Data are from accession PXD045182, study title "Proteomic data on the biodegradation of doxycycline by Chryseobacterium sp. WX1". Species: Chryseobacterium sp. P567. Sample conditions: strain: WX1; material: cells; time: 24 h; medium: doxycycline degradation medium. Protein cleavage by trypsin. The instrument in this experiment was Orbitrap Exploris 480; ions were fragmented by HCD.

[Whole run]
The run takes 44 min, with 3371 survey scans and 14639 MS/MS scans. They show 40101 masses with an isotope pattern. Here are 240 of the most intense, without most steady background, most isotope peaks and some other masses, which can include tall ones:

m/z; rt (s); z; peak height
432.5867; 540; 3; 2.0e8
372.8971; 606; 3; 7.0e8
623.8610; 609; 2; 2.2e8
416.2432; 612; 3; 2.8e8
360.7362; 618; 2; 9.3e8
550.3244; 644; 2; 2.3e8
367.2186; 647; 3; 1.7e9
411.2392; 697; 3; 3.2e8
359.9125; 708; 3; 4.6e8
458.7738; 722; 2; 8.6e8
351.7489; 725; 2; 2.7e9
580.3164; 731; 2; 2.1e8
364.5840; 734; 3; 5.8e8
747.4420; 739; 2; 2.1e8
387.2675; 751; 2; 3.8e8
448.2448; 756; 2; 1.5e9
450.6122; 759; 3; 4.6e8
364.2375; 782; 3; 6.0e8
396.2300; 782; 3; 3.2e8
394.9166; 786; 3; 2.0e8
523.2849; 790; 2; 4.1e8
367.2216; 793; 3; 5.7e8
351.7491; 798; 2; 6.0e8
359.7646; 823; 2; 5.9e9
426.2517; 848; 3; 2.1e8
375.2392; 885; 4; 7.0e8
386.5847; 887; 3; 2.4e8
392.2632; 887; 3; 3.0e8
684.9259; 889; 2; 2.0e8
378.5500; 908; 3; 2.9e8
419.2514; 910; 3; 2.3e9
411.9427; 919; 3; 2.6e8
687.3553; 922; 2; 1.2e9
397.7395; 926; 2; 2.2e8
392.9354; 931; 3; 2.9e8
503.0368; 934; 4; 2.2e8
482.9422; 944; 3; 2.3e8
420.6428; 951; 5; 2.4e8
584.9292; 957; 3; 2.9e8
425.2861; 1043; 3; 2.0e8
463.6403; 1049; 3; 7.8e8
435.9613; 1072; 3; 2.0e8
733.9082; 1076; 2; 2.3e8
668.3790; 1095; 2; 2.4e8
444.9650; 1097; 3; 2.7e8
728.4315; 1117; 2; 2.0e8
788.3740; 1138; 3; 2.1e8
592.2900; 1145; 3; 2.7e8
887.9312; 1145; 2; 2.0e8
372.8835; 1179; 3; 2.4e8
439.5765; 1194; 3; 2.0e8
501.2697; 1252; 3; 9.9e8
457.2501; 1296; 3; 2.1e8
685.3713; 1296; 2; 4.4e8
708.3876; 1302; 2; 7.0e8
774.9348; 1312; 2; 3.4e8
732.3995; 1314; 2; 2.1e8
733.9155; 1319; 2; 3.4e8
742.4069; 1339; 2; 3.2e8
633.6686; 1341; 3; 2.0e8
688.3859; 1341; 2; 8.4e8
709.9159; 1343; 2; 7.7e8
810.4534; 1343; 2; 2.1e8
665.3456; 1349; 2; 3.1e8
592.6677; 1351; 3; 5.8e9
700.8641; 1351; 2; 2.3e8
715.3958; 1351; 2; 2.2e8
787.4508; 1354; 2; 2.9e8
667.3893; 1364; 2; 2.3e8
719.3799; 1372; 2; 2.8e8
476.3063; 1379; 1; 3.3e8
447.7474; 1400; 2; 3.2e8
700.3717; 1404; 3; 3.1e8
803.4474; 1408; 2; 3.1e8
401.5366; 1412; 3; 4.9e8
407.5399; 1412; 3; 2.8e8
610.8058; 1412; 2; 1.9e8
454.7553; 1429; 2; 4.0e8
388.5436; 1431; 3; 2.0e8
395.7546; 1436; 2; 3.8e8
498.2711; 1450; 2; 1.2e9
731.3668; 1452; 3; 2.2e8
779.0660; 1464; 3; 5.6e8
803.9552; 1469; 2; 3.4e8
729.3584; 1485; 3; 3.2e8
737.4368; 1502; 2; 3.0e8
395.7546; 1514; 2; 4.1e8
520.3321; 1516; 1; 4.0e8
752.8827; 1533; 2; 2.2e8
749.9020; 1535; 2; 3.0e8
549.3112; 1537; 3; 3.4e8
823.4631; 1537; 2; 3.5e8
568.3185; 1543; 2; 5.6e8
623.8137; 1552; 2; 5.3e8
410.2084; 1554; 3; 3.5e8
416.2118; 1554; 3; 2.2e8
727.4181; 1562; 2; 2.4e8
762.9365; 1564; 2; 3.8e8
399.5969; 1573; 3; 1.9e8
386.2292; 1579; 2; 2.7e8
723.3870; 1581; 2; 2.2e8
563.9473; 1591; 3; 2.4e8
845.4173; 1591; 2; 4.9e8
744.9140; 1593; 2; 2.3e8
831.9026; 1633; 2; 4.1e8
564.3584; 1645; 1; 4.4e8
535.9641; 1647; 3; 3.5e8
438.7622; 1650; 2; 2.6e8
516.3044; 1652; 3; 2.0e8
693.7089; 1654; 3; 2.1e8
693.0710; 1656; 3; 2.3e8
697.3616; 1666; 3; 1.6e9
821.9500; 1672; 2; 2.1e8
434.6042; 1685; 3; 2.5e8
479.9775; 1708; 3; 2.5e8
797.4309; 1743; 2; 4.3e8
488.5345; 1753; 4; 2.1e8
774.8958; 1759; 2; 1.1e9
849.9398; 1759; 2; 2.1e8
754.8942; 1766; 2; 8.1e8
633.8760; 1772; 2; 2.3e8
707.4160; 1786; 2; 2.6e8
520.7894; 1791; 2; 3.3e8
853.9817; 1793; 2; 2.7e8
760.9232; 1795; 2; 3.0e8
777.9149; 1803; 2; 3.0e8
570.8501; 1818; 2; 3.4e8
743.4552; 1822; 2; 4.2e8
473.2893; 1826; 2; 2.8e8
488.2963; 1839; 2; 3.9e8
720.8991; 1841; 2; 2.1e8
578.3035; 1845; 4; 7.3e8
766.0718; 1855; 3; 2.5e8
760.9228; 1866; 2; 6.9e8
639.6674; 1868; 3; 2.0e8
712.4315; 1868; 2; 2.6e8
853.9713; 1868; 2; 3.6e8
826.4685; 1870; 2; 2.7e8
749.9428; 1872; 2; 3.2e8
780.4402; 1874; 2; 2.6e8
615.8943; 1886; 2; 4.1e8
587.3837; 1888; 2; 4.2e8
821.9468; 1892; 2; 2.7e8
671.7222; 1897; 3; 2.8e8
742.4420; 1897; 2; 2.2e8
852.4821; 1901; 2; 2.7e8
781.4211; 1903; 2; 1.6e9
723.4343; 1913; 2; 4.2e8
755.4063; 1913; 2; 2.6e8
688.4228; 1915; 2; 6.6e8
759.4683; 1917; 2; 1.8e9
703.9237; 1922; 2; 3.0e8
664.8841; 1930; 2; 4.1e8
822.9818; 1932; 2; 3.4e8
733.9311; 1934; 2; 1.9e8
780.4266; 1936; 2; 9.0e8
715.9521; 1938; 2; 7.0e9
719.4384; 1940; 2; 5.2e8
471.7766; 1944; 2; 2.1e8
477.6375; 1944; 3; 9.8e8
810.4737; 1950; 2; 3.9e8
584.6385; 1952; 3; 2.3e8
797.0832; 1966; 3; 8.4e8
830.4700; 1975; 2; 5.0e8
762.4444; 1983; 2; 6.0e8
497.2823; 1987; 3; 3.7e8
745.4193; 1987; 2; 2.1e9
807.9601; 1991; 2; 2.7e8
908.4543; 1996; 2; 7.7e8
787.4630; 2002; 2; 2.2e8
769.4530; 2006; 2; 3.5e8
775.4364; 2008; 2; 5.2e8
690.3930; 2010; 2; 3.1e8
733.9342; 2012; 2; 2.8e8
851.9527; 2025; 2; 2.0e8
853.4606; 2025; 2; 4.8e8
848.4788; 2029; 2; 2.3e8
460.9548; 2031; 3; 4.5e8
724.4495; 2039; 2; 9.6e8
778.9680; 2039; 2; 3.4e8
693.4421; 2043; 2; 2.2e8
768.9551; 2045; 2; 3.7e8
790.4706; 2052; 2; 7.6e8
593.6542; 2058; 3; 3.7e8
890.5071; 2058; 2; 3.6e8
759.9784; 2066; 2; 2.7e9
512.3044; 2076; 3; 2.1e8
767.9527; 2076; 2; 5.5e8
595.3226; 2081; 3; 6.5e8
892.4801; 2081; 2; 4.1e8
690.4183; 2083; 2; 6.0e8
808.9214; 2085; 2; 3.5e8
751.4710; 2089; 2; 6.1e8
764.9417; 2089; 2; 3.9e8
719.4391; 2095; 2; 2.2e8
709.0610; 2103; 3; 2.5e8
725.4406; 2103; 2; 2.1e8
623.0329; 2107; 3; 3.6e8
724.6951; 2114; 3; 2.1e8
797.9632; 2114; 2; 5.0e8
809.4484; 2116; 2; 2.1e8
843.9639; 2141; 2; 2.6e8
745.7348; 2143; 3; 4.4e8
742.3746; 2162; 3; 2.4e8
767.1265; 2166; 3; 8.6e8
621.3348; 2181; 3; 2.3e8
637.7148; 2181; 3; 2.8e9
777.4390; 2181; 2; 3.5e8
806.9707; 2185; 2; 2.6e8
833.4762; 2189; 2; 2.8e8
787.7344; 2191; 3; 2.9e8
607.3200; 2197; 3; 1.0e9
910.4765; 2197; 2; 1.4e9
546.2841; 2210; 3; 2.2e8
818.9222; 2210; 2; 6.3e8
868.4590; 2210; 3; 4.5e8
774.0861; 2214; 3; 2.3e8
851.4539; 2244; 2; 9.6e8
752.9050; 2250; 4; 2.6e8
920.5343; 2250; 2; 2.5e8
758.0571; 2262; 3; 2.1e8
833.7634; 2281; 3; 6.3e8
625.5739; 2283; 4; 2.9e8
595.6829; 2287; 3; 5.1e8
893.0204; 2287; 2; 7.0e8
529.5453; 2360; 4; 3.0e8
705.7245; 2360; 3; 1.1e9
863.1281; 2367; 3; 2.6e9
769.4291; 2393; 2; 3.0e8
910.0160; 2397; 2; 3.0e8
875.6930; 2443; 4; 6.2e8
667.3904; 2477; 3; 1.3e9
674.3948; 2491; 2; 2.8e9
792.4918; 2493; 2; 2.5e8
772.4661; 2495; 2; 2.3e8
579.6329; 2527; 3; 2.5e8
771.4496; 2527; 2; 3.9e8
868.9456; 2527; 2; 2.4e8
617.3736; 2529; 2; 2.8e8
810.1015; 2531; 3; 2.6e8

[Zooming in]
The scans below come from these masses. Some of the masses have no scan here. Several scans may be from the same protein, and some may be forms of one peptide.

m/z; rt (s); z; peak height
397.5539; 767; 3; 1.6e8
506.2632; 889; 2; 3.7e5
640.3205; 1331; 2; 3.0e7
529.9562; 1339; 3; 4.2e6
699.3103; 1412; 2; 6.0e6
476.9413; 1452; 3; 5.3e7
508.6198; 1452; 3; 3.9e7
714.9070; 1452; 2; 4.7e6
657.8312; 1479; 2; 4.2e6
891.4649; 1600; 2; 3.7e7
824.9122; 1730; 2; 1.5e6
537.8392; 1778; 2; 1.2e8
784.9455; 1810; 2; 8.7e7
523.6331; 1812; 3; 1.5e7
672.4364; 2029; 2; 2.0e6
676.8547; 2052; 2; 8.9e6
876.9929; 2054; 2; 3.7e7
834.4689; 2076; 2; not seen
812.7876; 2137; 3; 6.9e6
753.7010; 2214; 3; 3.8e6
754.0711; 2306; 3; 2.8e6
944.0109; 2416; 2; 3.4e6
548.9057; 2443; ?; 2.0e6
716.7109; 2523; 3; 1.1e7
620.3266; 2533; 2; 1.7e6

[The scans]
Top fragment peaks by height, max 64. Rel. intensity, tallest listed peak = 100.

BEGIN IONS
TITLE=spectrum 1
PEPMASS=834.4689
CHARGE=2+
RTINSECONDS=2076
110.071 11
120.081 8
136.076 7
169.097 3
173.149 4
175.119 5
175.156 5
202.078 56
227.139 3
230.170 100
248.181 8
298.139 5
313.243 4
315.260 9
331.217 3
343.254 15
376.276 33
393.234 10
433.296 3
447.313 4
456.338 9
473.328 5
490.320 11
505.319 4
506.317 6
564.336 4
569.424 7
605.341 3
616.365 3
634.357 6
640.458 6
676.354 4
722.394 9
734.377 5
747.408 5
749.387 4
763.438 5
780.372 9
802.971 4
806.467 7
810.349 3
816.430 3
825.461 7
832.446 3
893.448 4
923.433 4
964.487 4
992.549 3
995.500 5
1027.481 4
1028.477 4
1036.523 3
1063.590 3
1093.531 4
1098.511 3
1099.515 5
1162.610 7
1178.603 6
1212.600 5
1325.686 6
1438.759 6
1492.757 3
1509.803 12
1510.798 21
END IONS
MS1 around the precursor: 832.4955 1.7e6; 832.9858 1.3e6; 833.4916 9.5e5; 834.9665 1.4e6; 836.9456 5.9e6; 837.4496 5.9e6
First choice: [TMT6plex]-YLSEIVEN[Deamidated]NK[TMT6plex]
Match confidence: 0.98
Peak assignments: {"cleaved tag": 230.17, "y1+": 376.28, "y2+": 490.32, "b1+": 393.23, "b4+": 722.39, "Y immonium": 136.08, "parent-H2O++": 825.46, "y8+": 1162.61, "b8+": 1178.60, "b2+": 506.32, "y4+": 734.38, "b7+": 1063.59, "y5-NH3+": 816.43, "y3+": 605.34}

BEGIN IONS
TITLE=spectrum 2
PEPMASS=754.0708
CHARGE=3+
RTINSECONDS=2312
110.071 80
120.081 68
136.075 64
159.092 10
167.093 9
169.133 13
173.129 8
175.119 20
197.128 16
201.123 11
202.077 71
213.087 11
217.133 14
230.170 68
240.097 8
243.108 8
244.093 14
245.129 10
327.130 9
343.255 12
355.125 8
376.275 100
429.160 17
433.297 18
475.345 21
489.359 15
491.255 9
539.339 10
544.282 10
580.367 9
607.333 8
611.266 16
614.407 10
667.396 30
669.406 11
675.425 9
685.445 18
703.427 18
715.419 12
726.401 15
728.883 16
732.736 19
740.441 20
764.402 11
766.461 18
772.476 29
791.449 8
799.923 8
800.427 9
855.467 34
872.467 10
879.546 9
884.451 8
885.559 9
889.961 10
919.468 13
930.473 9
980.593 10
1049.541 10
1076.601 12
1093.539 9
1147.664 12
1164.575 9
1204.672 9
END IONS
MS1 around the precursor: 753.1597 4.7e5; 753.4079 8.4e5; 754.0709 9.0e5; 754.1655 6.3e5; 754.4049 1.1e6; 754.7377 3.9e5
First choice: [TMT6plex]-IVTAASLFDGHDAAINIM[Oxidation]R
Match confidence: 0.99
Peak assignments: {"H immonium": 110.07, "F immonium": 120.08, "cleaved tag": 230.17, "y8-CH4SO+": 855.47, "b6+": 772.48, "y1+": 175.12, "y7-CH4SO+": 740.44, "parent-CH4SO+++": 732.74, "b5+": 685.45, "b12++": 728.88, "y8+": 919.47, "b1+": 343.26, "b9+": 1147.66, "b13++": 764.40, "y6-CH4SO+": 669.41, "b4+": 614.41, "y10-CH4SO+": 1049.54, "b10+": 1204.67, "y11-CH4SO+": 1164.58, "b14++ isotope": 800.43, "b7+": 885.56, "b14++": 799.92}

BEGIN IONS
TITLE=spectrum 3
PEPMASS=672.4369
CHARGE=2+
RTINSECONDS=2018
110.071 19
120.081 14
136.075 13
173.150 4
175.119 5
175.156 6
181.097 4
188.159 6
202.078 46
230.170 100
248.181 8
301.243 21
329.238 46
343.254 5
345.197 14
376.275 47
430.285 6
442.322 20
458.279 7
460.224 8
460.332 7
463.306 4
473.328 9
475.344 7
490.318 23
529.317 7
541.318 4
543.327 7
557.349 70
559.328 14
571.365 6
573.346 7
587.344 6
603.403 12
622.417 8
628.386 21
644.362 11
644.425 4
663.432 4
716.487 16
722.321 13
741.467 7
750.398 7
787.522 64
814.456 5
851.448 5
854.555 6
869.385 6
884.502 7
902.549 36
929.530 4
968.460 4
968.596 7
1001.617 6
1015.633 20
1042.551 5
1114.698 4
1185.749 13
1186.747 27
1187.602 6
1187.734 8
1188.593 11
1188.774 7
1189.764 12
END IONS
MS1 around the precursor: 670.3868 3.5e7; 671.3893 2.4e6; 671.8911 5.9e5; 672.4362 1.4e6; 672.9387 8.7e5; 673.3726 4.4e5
First choice: [TMT6plex]-VIN[Deamidated]ALINK[TMT6plex]
Match confidence: 0.99
Peak assignments: {"cleaved tag": 230.17, "b3+": 557.35, "y5+": 787.52, "y1+": 376.28, "b1+": 329.24, "y6+": 902.55, "y2+": 490.32, "a1+": 301.24, "b4+": 628.39, "b2+": 442.32, "y7+": 1015.63, "y4+": 716.49, "y3+": 603.40, "b5+": 741.47, "b7+": 968.60, "b6+": 854.56, "parent-H2O++": 663.43}

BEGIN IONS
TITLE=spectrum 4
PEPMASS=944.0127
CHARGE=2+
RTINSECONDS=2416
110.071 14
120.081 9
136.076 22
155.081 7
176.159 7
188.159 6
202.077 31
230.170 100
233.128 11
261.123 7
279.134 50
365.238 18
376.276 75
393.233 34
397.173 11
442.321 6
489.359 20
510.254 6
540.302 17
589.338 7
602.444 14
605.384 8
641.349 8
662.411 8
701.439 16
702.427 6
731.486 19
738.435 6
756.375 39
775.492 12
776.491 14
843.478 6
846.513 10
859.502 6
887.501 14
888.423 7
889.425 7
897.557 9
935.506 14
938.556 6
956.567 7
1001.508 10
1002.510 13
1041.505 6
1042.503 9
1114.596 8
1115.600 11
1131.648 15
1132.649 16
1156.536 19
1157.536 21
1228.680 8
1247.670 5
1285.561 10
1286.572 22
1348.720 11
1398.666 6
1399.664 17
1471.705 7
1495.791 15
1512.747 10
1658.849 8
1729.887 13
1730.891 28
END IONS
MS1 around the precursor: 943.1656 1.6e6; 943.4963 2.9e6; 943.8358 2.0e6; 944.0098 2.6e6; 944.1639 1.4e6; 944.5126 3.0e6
First choice: [TMT6plex]-YFTDADVDELIK[TMT6plex]
Match confidence: 0.99
Peak assignments: {"cleaved tag": 230.17, "y1+": 376.28, "b4+": 756.38, "b1+": 393.23, "Y immonium": 136.08, "b8+ isotope": 1157.54, "y2+": 489.36, "b8+": 1156.54, "y4+": 731.49, "a1+": 365.24, "b2+": 540.30, "y8+ isotope": 1132.65, "y8+": 1131.65, "parent-NH3++": 935.51, "y3+": 602.44, "y5+": 846.51, "F immonium": 120.08, "b3+": 641.35, "b10+": 1398.67, "b7+": 1041.51}

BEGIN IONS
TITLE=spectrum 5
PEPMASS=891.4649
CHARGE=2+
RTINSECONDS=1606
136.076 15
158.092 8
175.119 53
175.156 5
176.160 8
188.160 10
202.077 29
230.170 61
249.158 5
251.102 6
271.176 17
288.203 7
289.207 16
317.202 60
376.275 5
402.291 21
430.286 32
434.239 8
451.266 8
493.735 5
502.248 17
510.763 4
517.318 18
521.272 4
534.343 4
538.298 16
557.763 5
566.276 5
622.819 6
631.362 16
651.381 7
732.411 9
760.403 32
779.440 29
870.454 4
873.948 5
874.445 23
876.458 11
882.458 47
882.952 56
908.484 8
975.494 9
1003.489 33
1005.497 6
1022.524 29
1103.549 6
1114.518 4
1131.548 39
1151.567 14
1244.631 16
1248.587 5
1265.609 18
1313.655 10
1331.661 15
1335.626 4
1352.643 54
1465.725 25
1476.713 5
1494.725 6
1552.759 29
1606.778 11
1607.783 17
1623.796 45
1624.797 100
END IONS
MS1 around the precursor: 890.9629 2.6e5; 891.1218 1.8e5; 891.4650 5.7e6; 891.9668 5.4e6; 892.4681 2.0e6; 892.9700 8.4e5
First choice: [TMT6plex]-SISNENEQISYLR
Match confidence: 0.99
Peak assignments: {"cleaved tag": 230.17, "b1+": 317.20, "parent-NH3++": 882.95, "y11+": 1352.64, "y1+": 175.12, "parent-H2O++": 882.46, "b8+": 1131.55, "b7+": 1003.49, "b5+": 760.40, "b2+": 430.29, "y6+": 779.44, "y8+": 1022.52, "y12+": 1465.73, "b6+": 874.45, "a2+": 402.29, "y10+": 1265.61, "b3+": 517.32, "y2-NH3+": 271.18, "b9+": 1244.63, "a1+": 289.21, "y4+": 538.30, "b4+": 631.36, "Y immonium": 136.08, "b10+": 1331.66, "y9+": 1151.57, "b10-H2O+": 1313.66, "a7+": 975.49, "a5+": 732.41, "y3+": 451.27, "y7+": 908.48, "y3-NH3+": 434.24, "y1-NH3+": 158.09, "y5+": 651.38, "y2+": 288.20, "y8-NH3+": 1005.50, "a8+": 1103.55, "b11+": 1494.73, "internal-SY": 251.10, "y10-NH3+": 1248.59, "b11-H2O+": 1476.71, "y4-NH3+": 521.27, "y11-NH3+": 1335.63, "b8-NH3+": 1114.52}

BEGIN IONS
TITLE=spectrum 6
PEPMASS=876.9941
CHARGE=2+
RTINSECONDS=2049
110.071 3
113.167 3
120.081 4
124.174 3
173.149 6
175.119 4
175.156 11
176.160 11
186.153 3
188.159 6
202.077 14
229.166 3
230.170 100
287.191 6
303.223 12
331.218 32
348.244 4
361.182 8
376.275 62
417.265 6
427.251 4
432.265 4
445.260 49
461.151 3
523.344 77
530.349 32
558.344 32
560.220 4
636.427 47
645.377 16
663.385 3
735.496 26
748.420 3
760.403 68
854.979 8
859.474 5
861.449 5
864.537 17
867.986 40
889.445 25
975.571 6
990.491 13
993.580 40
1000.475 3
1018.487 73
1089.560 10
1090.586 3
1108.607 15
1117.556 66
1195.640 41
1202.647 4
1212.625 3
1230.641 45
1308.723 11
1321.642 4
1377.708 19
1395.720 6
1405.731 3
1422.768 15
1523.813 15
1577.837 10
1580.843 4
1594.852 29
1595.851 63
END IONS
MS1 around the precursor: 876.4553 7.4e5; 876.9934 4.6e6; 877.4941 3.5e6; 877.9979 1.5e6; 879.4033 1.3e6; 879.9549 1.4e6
First choice: [TMT6plex]-TNISDEEVIFK[TMT6plex]
Match confidence: 0.99
Peak assignments: {"cleaved tag": 230.17, "y2+": 523.34, "b7+": 1018.49, "b5+": 760.40, "b8+": 1117.56, "y1+": 376.28, "b2+": 445.26, "y3+": 636.43, "b9+": 1230.64, "y8+": 1195.64, "y6+": 993.58, "parent-H2O++": 867.99, "a3+": 530.35, "b3+": 558.34, "b1+": 331.22, "y4+": 735.50, "b6+": 889.45, "b10+": 1377.71, "y5+": 864.54, "b4+": 645.38, "y7+": 1108.61, "y10+": 1422.77, "a7+": 990.49, "a1+": 303.22, "y9+": 1308.72, "a8+": 1089.56, "a2+": 417.27, "y6-H2O+": 975.57, "a6+": 861.45, "F immonium": 120.08, "b2-H2O+": 427.25, "a9+": 1202.65, "internal-SDEE": 461.15, "b9-H2O+": 1212.63, "b7-H2O+": 1000.48, "y10-NH3+": 1405.73}

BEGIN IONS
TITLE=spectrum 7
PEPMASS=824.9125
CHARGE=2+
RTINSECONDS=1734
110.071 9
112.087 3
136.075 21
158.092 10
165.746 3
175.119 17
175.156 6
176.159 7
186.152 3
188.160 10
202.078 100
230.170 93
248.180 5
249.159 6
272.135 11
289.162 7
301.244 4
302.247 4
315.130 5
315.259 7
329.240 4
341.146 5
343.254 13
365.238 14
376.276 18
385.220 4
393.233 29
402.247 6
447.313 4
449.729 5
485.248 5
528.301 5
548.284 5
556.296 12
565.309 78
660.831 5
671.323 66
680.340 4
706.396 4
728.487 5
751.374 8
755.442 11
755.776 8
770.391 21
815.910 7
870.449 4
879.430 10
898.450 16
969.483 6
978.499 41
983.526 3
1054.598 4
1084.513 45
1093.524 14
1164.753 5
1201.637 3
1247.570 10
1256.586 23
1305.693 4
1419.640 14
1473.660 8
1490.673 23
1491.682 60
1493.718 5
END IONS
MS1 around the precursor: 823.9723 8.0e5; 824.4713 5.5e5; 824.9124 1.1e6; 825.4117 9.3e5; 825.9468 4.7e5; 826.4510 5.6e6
First choice: [TMT6plex]-YYDVQADYIGGR
Match confidence: 0.60
Next best: [TMT6plex]-YYDVQADYLGGR (confidence 0.35)
These differ only by I and L, which have the same mass.
Peak assignments under the best match: {"cleaved tag": 230.17, "y5+": 565.31, "b3+": 671.32, "b7+": 1084.51, "y9+": 978.50, "b1+": 393.23, "y11+": 1256.59, "Y immonium": 136.08, "b4+": 770.39, "y1+": 175.12, "b5+": 898.45, "a1+": 365.24, "y10+": 1093.52, "b2+": 556.30, "y3-NH3+": 272.14, "b8+": 1247.57, "y8+": 879.43, "y1-NH3+": 158.09, "y7+": 751.37, "parent-H2O++": 815.91, "y3+": 289.16, "b6+": 969.48, "y4+": 402.25, "a2+": 528.30, "y5-NH3+": 548.28, "internal-QAD": 315.13, "y6+": 680.34, "y4-NH3+": 385.22, "a5+": 870.45, "R-NH3 immonium": 112.09}

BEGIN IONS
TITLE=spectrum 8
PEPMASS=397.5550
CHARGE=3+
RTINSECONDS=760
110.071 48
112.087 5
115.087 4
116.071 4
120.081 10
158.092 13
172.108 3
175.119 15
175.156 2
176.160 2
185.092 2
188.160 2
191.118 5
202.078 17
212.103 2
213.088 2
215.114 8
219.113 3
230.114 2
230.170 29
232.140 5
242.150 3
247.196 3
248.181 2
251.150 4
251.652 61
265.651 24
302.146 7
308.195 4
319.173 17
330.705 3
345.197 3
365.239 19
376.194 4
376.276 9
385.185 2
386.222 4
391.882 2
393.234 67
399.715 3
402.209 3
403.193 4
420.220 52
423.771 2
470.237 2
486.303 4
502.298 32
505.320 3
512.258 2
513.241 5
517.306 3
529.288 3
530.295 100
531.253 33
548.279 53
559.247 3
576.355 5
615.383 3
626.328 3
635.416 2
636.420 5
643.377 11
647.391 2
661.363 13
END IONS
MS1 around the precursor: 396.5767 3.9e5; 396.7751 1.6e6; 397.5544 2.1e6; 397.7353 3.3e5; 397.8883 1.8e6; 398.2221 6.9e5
First choice: [TMT6plex]-YHIQTSGR
Match confidence: 0.99
Peak assignments: {"b2+": 530.30, "b1+": 393.23, "y5+": 548.28, "y4+": 420.22, "H immonium": 110.07, "y5-NH3+": 531.25, "a2+": 502.30, "cleaved tag": 230.17, "b2++": 265.65, "a1+": 365.24, "y3+": 319.17, "y1+": 175.12, "y1-NH3+": 158.09, "y6+": 661.36, "b3+": 643.38, "y2-NH3+": 215.11, "y3-NH3+": 302.15, "R-NH3 immonium": 112.09, "y2+": 232.14, "y4-NH3+": 403.19, "b4++": 386.22, "internal-HI": 251.15, "y4-H2O+": 402.21, "a3+": 615.38, "internal-IQ": 242.15, "y7++": 399.72, "internal-QT": 230.11, "parent-NH3+++": 391.88, "internal-QT-H2O": 212.10}

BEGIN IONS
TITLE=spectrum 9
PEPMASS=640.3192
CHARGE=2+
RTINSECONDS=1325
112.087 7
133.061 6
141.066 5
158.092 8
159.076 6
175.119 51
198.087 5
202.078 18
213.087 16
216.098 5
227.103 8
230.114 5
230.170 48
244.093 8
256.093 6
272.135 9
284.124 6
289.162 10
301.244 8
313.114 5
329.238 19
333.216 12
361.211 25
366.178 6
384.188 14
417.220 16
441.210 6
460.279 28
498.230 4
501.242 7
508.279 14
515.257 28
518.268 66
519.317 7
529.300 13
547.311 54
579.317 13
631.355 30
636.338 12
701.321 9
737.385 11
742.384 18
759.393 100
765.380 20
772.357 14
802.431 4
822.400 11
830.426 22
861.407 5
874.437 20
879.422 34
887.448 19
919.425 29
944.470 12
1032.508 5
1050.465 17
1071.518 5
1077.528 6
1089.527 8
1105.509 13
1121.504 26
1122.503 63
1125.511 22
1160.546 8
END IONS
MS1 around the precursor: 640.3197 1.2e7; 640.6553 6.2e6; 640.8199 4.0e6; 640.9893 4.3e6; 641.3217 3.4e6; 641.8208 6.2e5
First choice: [TMT6plex]-MFAGEGGPER
Match confidence: 0.99
Peak assignments: {"y1+": 175.12, "cleaved tag": 230.17, "b7+": 879.42, "y9+": 919.43, "y5+": 515.26, "b1+": 361.21, "b5+": 765.38, "b2+": 508.28, "y8+": 772.36, "y3-NH3+": 384.19, "b9+": 1105.51, "b3+": 579.32, "a1+": 333.22, "b4+": 636.34, "a5+": 737.39, "b6+": 822.40, "y7+": 701.32, "internal-GEG": 244.09, "y1-NH3+": 158.09, "R-NH3 immonium": 112.09, "a9+": 1077.53, "y4-NH3+": 441.21, "internal-GPE": 284.12, "b7-H2O+": 861.41, "y5-NH3+": 498.23}

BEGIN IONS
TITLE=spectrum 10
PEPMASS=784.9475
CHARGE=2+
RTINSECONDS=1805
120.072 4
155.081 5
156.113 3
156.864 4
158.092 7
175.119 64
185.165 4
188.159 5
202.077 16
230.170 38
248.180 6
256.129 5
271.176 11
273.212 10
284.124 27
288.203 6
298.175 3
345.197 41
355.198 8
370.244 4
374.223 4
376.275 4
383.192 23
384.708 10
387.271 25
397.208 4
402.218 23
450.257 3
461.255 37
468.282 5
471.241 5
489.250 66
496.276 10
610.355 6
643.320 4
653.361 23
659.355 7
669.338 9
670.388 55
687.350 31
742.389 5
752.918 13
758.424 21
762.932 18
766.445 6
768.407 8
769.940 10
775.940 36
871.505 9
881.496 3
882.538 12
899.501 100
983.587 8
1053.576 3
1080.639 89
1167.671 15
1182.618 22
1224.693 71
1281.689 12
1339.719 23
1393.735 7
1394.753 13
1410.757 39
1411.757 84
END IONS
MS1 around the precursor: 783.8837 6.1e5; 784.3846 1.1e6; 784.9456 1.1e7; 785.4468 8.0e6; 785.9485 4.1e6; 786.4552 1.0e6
First choice: [TMT6plex]-DGSPTVLPGEVIR
Match confidence: 0.99
Peak assignments: {"b7+": 899.50, "y10+": 1080.64, "y12+": 1224.69, "b3+": 489.25, "y1+": 175.12, "y6+": 670.39, "b1+": 345.20, "cleaved tag": 230.17, "a3+": 461.26, "parent-H2O++": 775.94, "b5+": 687.35, "internal-PGE": 284.12, "y3+": 387.27, "y6-NH3+": 653.36, "b2+": 402.22, "internal-PGEV": 383.19, "b10+": 1182.62, "y11+": 1167.67, "b11+": 1281.69, "y8+": 882.54, "y2-NH3+": 271.18, "internal-PGEVI": 496.28, "a7+": 871.51, "b5-H2O+": 669.34, "b6-H2O+": 768.41, "y9+": 983.59, "a5+": 659.36, "y1-NH3+": 158.09, "y7-NH3+": 766.45, "y2+": 288.20, "internal-PG": 155.08, "b3-H2O+": 471.24, "internal-LPGE": 397.21, "a2+": 374.22, "y3-NH3+": 370.24, "internal-PTV": 298.18, "b7-H2O+": 881.50, "b9+": 1053.58}

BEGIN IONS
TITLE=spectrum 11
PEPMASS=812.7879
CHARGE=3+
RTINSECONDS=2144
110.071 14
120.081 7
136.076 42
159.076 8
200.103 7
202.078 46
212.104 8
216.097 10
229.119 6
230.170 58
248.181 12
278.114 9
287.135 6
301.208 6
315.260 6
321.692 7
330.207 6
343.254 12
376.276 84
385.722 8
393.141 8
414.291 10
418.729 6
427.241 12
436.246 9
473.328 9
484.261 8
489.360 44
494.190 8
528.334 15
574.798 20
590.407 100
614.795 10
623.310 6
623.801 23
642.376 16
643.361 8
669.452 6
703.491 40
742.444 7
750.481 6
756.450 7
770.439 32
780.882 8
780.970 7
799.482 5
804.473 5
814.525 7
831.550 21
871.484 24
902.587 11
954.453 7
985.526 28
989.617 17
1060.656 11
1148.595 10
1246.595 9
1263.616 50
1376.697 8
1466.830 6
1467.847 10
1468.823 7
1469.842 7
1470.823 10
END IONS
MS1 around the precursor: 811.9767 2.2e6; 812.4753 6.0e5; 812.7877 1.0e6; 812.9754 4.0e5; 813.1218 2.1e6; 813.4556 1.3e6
First choice: [TMT6plex]-LANNQTNYDIASAQITLK[TMT6plex]
Match confidence: 0.99
Peak assignments: {"y3+": 590.41, "y1+": 376.28, "cleaved tag": 230.17, "b9+": 1263.62, "y2+": 489.36, "Y immonium": 136.08, "y4+": 703.49, "b5+": 770.44, "b7+": 985.53, "b6+": 871.48, "y5+": 831.55, "y7+": 989.62, "b4+": 642.38, "b3+": 528.33, "b1+": 343.25, "y8+": 1060.66, "y6+": 902.59, "b8+": 1148.60, "internal-TN": 216.10, "b2+": 414.29, "b9-NH3+": 1246.60, "internal-NY": 278.11, "internal-AS": 159.08, "internal-NYD": 393.14, "internal-TNYD": 494.19, "b10+": 1376.70, "internal-AQ": 200.10, "a5+": 742.44, "y5-NH3+": 814.53, "internal-DI": 229.12, "internal-SAQ": 287.14, "a1+": 315.26}

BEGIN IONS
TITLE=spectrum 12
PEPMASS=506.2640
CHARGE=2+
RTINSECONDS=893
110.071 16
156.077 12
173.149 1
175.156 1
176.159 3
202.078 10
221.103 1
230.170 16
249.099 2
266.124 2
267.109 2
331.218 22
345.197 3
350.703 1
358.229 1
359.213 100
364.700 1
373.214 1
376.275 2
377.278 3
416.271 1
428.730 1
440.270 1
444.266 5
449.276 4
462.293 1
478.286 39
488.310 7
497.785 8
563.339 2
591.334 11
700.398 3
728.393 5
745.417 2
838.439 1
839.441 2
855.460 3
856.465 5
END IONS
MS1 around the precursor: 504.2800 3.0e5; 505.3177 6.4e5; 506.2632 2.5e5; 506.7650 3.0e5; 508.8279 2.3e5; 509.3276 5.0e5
First choice: no reliable match

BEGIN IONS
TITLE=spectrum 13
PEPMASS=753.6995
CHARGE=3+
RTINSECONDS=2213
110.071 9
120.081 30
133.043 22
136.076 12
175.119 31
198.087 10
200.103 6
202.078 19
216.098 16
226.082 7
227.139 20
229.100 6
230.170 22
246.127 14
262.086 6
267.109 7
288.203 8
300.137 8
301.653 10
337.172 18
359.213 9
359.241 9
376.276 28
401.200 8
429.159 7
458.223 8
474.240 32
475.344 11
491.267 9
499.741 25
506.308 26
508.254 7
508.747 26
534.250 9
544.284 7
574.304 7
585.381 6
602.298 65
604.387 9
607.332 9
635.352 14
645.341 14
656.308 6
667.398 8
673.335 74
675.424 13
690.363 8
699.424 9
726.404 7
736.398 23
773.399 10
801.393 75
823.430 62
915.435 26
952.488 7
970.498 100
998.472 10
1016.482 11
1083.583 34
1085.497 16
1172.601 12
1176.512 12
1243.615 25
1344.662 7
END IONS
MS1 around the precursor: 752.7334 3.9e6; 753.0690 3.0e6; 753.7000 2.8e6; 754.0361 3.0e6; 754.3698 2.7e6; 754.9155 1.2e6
First choice: [TMT6plex]-EDQAQNTC[Carbamidomethyl]IFSTEFALR
Match confidence: 0.99
Peak assignments: {"y8+": 970.50, "b5+": 801.39, "b4+": 673.34, "b3+": 602.30, "y7+": 823.43, "y9+": 1083.58, "b2+": 474.24, "y1+": 175.12, "F immonium": 120.08, "b6+": 915.44, "y4+": 506.31, "y10+": 1243.62, "y6+": 736.40, "cleaved tag": 230.17, "C(cam) immonium": 133.04, "internal-NT": 216.10, "a4+": 645.34, "y5+": 635.35, "b8+": 1176.51, "b7+": 1016.48, "b7-H2O+": 998.47, "a5+": 773.40, "internal-NT-H2O": 198.09, "y3+": 359.24, "b1+": 359.21, "y2+": 288.20, "y11+": 1344.66, "y8-H2O+": 952.49, "a3+": 574.30, "b4-NH3+": 656.31, "internal-TC[Carbamidomethyl]": 262.09, "internal-QA": 200.10}

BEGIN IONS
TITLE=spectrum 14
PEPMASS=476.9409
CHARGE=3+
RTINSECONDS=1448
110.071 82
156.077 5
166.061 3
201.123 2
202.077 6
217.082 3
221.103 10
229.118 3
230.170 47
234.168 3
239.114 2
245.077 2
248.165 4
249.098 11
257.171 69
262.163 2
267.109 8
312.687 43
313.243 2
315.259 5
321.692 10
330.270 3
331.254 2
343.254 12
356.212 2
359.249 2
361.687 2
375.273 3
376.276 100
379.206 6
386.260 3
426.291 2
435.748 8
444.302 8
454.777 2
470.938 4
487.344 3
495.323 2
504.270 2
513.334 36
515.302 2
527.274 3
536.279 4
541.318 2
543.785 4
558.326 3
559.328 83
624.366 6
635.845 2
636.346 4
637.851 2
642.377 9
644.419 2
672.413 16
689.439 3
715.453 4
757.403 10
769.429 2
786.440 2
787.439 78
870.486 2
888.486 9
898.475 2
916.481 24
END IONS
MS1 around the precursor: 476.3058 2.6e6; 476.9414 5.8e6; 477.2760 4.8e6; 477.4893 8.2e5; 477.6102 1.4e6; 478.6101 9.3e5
First choice: [TMT6plex]-LTDLDEHK[TMT6plex]
Match confidence: 0.99
Peak assignments: {"y1+": 376.28, "b3+": 559.33, "H immonium": 110.07, "b5+": 787.44, "y2++": 257.17, "cleaved tag": 230.17, "y3-H2O++": 312.69, "y2+": 513.33, "b6+": 916.48, "b4+": 672.41, "b1+": 343.25, "internal-EH-H2O": 249.10, "y4+": 757.40, "y3++": 321.69, "y3+": 642.38, "a6+": 888.49, "b2+": 444.30, "y5++": 435.75, "internal-EH": 267.11, "y4++": 379.21, "y3-H2O+": 624.37, "a1+": 315.26, "parent-H2O+++": 470.94, "y7++": 543.79, "b7++": 527.27, "internal-DL": 229.12, "internal-TD": 217.08, "internal-DL-CO": 201.12, "internal-EH-CO": 239.11, "b2-H2O+": 426.29, "y1-NH3+": 359.25, "a4+": 644.42, "y5+": 870.49, "y2-H2O+": 495.32, "b5-H2O+": 769.43, "internal-DE": 245.08, "b3-H2O+": 541.32, "b6-H2O+": 898.48}

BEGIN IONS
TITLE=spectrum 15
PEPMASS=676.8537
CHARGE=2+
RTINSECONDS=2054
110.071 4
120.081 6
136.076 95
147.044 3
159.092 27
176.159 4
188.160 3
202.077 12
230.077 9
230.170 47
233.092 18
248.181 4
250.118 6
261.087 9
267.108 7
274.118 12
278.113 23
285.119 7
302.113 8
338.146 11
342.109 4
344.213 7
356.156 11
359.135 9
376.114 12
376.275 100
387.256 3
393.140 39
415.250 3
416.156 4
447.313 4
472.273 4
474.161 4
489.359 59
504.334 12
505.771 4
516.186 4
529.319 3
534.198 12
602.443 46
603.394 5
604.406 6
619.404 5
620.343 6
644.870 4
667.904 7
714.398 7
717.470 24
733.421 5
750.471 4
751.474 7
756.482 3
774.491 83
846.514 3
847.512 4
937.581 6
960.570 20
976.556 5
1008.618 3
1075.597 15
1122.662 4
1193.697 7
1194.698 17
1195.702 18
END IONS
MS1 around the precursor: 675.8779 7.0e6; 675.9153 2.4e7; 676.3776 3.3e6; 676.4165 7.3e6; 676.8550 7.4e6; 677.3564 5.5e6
First choice: YNDWGDLIK[TMT6plex]
Match confidence: 0.99
Peak assignments: {"y1+": 376.28, "Y immonium": 136.08, "y5+": 774.49, "y2+": 489.36, "cleaved tag": 230.17, "y3+": 602.44, "b3+": 393.14, "W immonium": 159.09, "y4+": 717.47, "b2+": 278.11, "y6+": 960.57, "y7+": 1075.60, "b3-NH3+": 376.11, "internal-DW-CO": 274.12, "internal-ND": 230.08, "b2-NH3+": 261.09, "internal-DWG": 359.14, "internal-DW": 302.11, "a2+": 250.12, "internal-DWGD": 474.16, "y6-NH3++": 472.27, "internal-NDW": 416.16, "y5-H2O+": 756.48}

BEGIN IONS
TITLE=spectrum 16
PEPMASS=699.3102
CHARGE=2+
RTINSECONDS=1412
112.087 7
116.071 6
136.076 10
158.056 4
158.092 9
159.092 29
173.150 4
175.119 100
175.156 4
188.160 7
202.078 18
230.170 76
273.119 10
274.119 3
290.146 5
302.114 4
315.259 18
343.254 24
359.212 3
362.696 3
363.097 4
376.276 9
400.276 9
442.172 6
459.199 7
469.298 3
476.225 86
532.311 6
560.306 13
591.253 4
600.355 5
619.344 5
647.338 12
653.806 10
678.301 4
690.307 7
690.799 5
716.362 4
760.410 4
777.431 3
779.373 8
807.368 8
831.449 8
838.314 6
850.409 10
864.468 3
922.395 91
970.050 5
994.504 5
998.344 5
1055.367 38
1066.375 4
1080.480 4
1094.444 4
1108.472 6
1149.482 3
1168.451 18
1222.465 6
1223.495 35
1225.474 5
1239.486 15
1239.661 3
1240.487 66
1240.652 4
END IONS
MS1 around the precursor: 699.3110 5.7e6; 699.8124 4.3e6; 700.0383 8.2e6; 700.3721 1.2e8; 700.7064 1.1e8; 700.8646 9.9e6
First choice: [TMT6plex]-LGC[Carbamidomethyl]SC[Carbamidomethyl]DWDR
Match confidence: 0.99
Peak assignments: {"y1+": 175.12, "b6+": 922.40, "y3+": 476.23, "cleaved tag": 230.17, "y8+": 1055.37, "b8+": 1223.50, "W immonium": 159.09, "b1+": 343.25, "a1+": 315.26, "b3+": 560.31, "b4+": 647.34, "y2-NH3+": 273.12, "y1-NH3+": 158.09, "b2+": 400.28, "b5+": 807.37, "a5+": 779.37, "parent-H2O++": 690.31, "y3-NH3+": 459.20, "R-NH3 immonium": 112.09, "y6+": 838.31, "b7+": 1108.47, "a3+": 532.31, "parent-NH3++": 690.80, "y7+": 998.34, "a4+": 619.34, "y2+": 290.15, "internal-DW": 302.11, "y4+": 591.25, "a7+": 1080.48, "internal-SC[Carbamidomethyl]D": 363.10, "internal-DW-CO": 274.12}

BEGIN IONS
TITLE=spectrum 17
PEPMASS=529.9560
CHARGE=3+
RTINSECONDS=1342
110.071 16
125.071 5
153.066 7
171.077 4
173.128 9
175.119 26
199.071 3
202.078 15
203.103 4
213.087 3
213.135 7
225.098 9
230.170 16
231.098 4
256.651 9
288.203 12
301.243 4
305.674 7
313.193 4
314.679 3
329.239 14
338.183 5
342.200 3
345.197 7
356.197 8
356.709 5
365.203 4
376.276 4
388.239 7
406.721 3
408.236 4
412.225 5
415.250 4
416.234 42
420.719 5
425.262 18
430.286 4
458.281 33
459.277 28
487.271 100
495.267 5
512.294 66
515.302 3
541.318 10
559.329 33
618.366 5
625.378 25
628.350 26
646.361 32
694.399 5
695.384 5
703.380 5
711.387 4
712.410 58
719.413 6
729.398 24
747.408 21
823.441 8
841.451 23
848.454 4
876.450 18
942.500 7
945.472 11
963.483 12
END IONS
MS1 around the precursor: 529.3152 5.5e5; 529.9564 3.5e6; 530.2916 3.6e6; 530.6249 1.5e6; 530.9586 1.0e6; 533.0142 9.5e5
First choice: [TMT6plex]-VETSTESLSHLR
Match confidence: 0.99
Peak assignments: {"y4+": 512.29, "y6+": 712.41, "b2+": 458.28, "b3+": 559.33, "b4+": 646.36, "b4-H2O+": 628.35, "y1+": 175.12, "y5+": 625.38, "b5-H2O+": 729.40, "y7+": 841.45, "b5+": 747.41, "y3+": 425.26, "b6+": 876.45, "H immonium": 110.07, "cleaved tag": 230.17, "b1+": 329.24, "b7+": 963.48, "y2+": 288.20, "b7-H2O+": 945.47, "b3-H2O+": 541.32, "y4++": 256.65, "internal-SH": 225.10, "y7-H2O+": 823.44, "y3++": 213.14, "y8+": 942.50, "a5+": 719.41, "y7-H2O++": 412.23, "internal-LSH": 338.18, "y4-NH3+": 495.27, "y6++": 356.71, "y6-NH3+": 695.38, "a4+": 618.37, "y6-H2O+": 694.40, "a6+": 848.45, "a2+": 430.29, "a1+": 301.24, "internal-ET": 231.10, "internal-ET-CO": 203.10, "y5++": 313.19, "y3-NH3+": 408.24, "internal-ET-H2O": 213.09}

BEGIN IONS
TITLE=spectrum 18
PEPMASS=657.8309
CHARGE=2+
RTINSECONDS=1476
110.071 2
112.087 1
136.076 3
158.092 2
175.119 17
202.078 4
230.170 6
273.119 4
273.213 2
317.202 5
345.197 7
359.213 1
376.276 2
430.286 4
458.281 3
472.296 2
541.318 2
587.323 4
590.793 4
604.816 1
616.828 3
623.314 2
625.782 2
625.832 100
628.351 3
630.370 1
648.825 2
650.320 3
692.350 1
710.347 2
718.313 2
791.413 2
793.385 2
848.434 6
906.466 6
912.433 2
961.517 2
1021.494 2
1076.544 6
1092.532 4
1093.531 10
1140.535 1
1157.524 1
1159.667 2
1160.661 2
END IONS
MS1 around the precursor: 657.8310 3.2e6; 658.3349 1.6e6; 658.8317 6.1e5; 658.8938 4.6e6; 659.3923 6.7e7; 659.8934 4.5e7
First choice: [TMT6plex]-DLM[Oxidation]SYGIDR
Match confidence: 0.50
Next best: [TMT6plex]-DIM[Oxidation]SYGIDR (confidence 0.50)
These differ only by I and L, which have the same mass.
Peak assignments under the best match: {"parent-CH4SO++": 625.83, "y1+": 175.12, "b1+": 345.20, "cleaved tag": 230.17, "y8-CH4SO+": 906.47, "b8-CH4SO+": 1076.54, "b6-CH4SO+": 848.43, "a1+": 317.20, "a2+": 430.29, "y2-NH3+": 273.12, "b2+": 458.28, "Y immonium": 136.08, "b4-CH4SO+": 628.35, "y7-CH4SO+": 793.39, "parent-H2O++": 648.83, "y5+": 623.31, "b7-CH4SO+": 961.52, "y6+": 710.35, "y1-NH3+": 158.09, "b3-CH4SO+": 541.32, "b6+": 912.43, "b5-CH4SO+": 791.41, "R-NH3 immonium": 112.09, "b8+": 1140.54, "b4+": 692.35}

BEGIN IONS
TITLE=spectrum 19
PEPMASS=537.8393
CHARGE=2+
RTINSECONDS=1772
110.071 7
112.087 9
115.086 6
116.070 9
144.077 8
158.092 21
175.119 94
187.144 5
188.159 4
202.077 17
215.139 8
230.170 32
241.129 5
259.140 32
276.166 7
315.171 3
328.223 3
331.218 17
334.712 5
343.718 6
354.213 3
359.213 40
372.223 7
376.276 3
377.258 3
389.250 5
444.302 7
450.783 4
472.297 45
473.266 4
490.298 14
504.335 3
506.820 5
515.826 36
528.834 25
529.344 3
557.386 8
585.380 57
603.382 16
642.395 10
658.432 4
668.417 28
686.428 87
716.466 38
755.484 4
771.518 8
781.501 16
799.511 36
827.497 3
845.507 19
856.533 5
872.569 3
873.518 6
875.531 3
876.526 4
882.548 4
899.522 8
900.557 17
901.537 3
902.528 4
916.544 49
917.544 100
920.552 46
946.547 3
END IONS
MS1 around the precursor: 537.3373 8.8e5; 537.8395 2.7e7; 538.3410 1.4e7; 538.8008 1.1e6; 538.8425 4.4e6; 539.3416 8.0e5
First choice: [TMT6plex]-ELITLTR
Match confidence: 0.99
Peak assignments: {"y1+": 175.12, "b4+": 686.43, "b3+": 585.38, "b2+": 472.30, "b1+": 359.21, "y6+": 716.47, "b5+": 799.51, "y2-NH3+": 259.14, "cleaved tag": 230.17, "b4-H2O+": 668.42, "parent-H2O++": 528.83, "y1-NH3+": 158.09, "a1+": 331.22, "b6+": 900.56, "y5+": 603.38, "b5-H2O+": 781.50, "y4+": 490.30, "R-NH3 immonium": 112.09, "internal-IT": 215.14, "a3+": 557.39, "a5+": 771.52, "y3-NH3+": 372.22, "a2+": 444.30, "y2+": 276.17, "internal-IT-CO": 187.14, "y3+": 389.25, "b6-H2O+": 882.55, "a4+": 658.43, "y4-NH3+": 473.27, "a6+": 872.57, "internal-LIT": 328.22}

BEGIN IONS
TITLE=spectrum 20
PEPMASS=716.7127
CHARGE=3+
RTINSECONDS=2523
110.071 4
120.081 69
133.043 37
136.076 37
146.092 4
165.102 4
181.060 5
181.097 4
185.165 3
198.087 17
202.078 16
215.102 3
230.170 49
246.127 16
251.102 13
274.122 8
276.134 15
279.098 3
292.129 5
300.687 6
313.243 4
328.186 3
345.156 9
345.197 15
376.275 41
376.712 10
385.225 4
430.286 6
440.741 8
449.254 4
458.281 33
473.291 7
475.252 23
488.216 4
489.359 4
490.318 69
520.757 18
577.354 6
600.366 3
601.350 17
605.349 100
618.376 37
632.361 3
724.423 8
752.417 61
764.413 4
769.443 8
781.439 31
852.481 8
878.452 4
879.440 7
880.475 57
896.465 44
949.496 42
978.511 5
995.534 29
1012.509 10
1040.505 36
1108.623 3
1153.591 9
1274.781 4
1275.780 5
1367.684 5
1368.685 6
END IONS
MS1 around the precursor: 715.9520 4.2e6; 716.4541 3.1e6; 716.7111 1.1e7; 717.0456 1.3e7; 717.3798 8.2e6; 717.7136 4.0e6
First choice: [TMT6plex]-DIFFQC[Carbamidomethyl]IVDYQNK[TMT6plex]
Match confidence: 0.99
Peak assignments: {"b3+": 605.35, "F immonium": 120.08, "y2+": 490.32, "b4+": 752.42, "b5+": 880.48, "cleaved tag": 230.17, "y5+": 896.47, "y1+": 376.28, "y3+": 618.38, "Y immonium": 136.08, "C(cam) immonium": 133.04, "b6+": 1040.51, "b2+": 458.28, "y4+": 781.44, "y6+": 995.53, "y3-NH3+": 601.35, "internal-C[Carbamidomethyl]I-CO": 246.13, "b1+": 345.20, "internal-FQ": 276.13, "internal-DY-CO": 251.10, "a6+": 1012.51, "b7+": 1153.59, "a4+": 724.42, "a5+": 852.48, "internal-C[Carbamidomethyl]I": 274.12, "y5-NH3+": 879.44, "y2-NH3+": 473.29, "a2+": 430.29, "b9+ isotope": 1368.69, "a3+": 577.35, "b9+": 1367.68, "internal-YQ": 292.13, "y6-NH3+": 978.51, "internal-C[Carbamidomethyl]IVD": 488.22, "y5-H2O+": 878.45, "y4-NH3+": 764.41, "y7+": 1108.62, "y3-H2O+": 600.37, "internal-DY": 279.10, "internal-VD": 215.10, "internal-IVD": 328.19}

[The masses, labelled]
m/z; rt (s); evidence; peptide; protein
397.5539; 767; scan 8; [TMT6plex]-YHIQTSGR; icmF
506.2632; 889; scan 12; no label; -
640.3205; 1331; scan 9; [TMT6plex]-MFAGEGGPER; icmF
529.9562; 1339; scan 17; [TMT6plex]-VETSTESLSHLR; icmF
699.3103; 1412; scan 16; [TMT6plex]-LGC[Carbamidomethyl]SC[Carbamidomethyl]DWDR; valS
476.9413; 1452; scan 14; [TMT6plex]-LTDLDEHK[TMT6plex]; TolC family protein (A0A411DII2)
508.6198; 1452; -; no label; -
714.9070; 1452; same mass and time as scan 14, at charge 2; [TMT6plex]-LTDLDEHK[TMT6plex]; TolC family protein (A0A411DII2)
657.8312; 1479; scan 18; [TMT6plex]-DLM[Oxidation]SYGIDR (I or L uncertain); icmF
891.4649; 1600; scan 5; [TMT6plex]-SISNENEQISYLR; Deoxyguanosinetriphosphate triphosphohydrolase (A0A411DU02)
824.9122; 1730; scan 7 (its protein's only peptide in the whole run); [TMT6plex]-YYDVQADYIGGR (I or L uncertain); TonB-dependent receptor (A0A411DRF8) (rests on one peptide)
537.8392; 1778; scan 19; [TMT6plex]-ELITLTR; DUF2059 domain-containing protein (A0A411DPI8)
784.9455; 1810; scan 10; [TMT6plex]-DGSPTVLPGEVIR; icmF
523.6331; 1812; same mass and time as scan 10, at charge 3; [TMT6plex]-DGSPTVLPGEVIR; icmF
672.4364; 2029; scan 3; [TMT6plex]-VIN[Deamidated]ALINK[TMT6plex]; Deoxyguanosinetriphosphate triphosphohydrolase (A0A411DU02)
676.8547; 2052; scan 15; YNDWGDLIK[TMT6plex]; icmF
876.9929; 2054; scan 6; [TMT6plex]-TNISDEEVIFK[TMT6plex]; valS
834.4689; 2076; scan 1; [TMT6plex]-YLSEIVEN[Deamidated]NK[TMT6plex]; icmF
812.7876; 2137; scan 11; [TMT6plex]-LANNQTNYDIASAQITLK[TMT6plex]; TolC family protein (A0A411DII2)
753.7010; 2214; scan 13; [TMT6plex]-EDQAQNTC[Carbamidomethyl]IFSTEFALR; icmF
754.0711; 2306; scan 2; [TMT6plex]-IVTAASLFDGHDAAINIM[Oxidation]R; icmF
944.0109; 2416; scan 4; [TMT6plex]-YFTDADVDELIK[TMT6plex]; DUF2059 domain-containing protein (A0A411DPI8)
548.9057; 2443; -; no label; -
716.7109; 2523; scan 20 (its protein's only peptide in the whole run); [TMT6plex]-DIFFQC[Carbamidomethyl]IVDYQNK[TMT6plex]; Isoprenyl transferase (A0A1Z3W5E1) (rests on one peptide)
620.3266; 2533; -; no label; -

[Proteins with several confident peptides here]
- Scans 1, 2, 8, 9, 10, 13, 15, 17 and 18: 9 peptides of Fused isobutyryl-CoA mutase (icmF, A0A411DI16, Chryseobacterium indologenes). These scans cover residues 14-32, 111-119, 432-441, 517-528, 537-545, 575-584, 760-776, 884-891 and 1031-1043 of its 1115 residues.
- Scans 3 and 5: 2 peptides of Deoxyguanosinetriphosphate triphosphohydrolase (EU348_08215, A0A411DU02, Chryseobacterium indologenes). These scans cover residues 294-306 and 309-316 of its 451 residues.
- Scans 4 and 19: 2 peptides of DUF2059 domain-containing protein (EU348_13885, A0A411DPI8, Chryseobacterium indologenes). These scans cover residues 27-33 and 84-95 of its 149 residues.
- Scans 6 and 16: 2 peptides of Valine--tRNA ligase (valS, A0A1N7QT13, Chryseobacterium gambrini). These scans cover residues 132-140 and 181-191 of its 876 residues.
- Scans 11 and 14: 2 peptides of TolC family protein (EU348_02915, A0A411DII2, Chryseobacterium indologenes). These scans cover residues 50-57 and 383-400 of its 472 residues.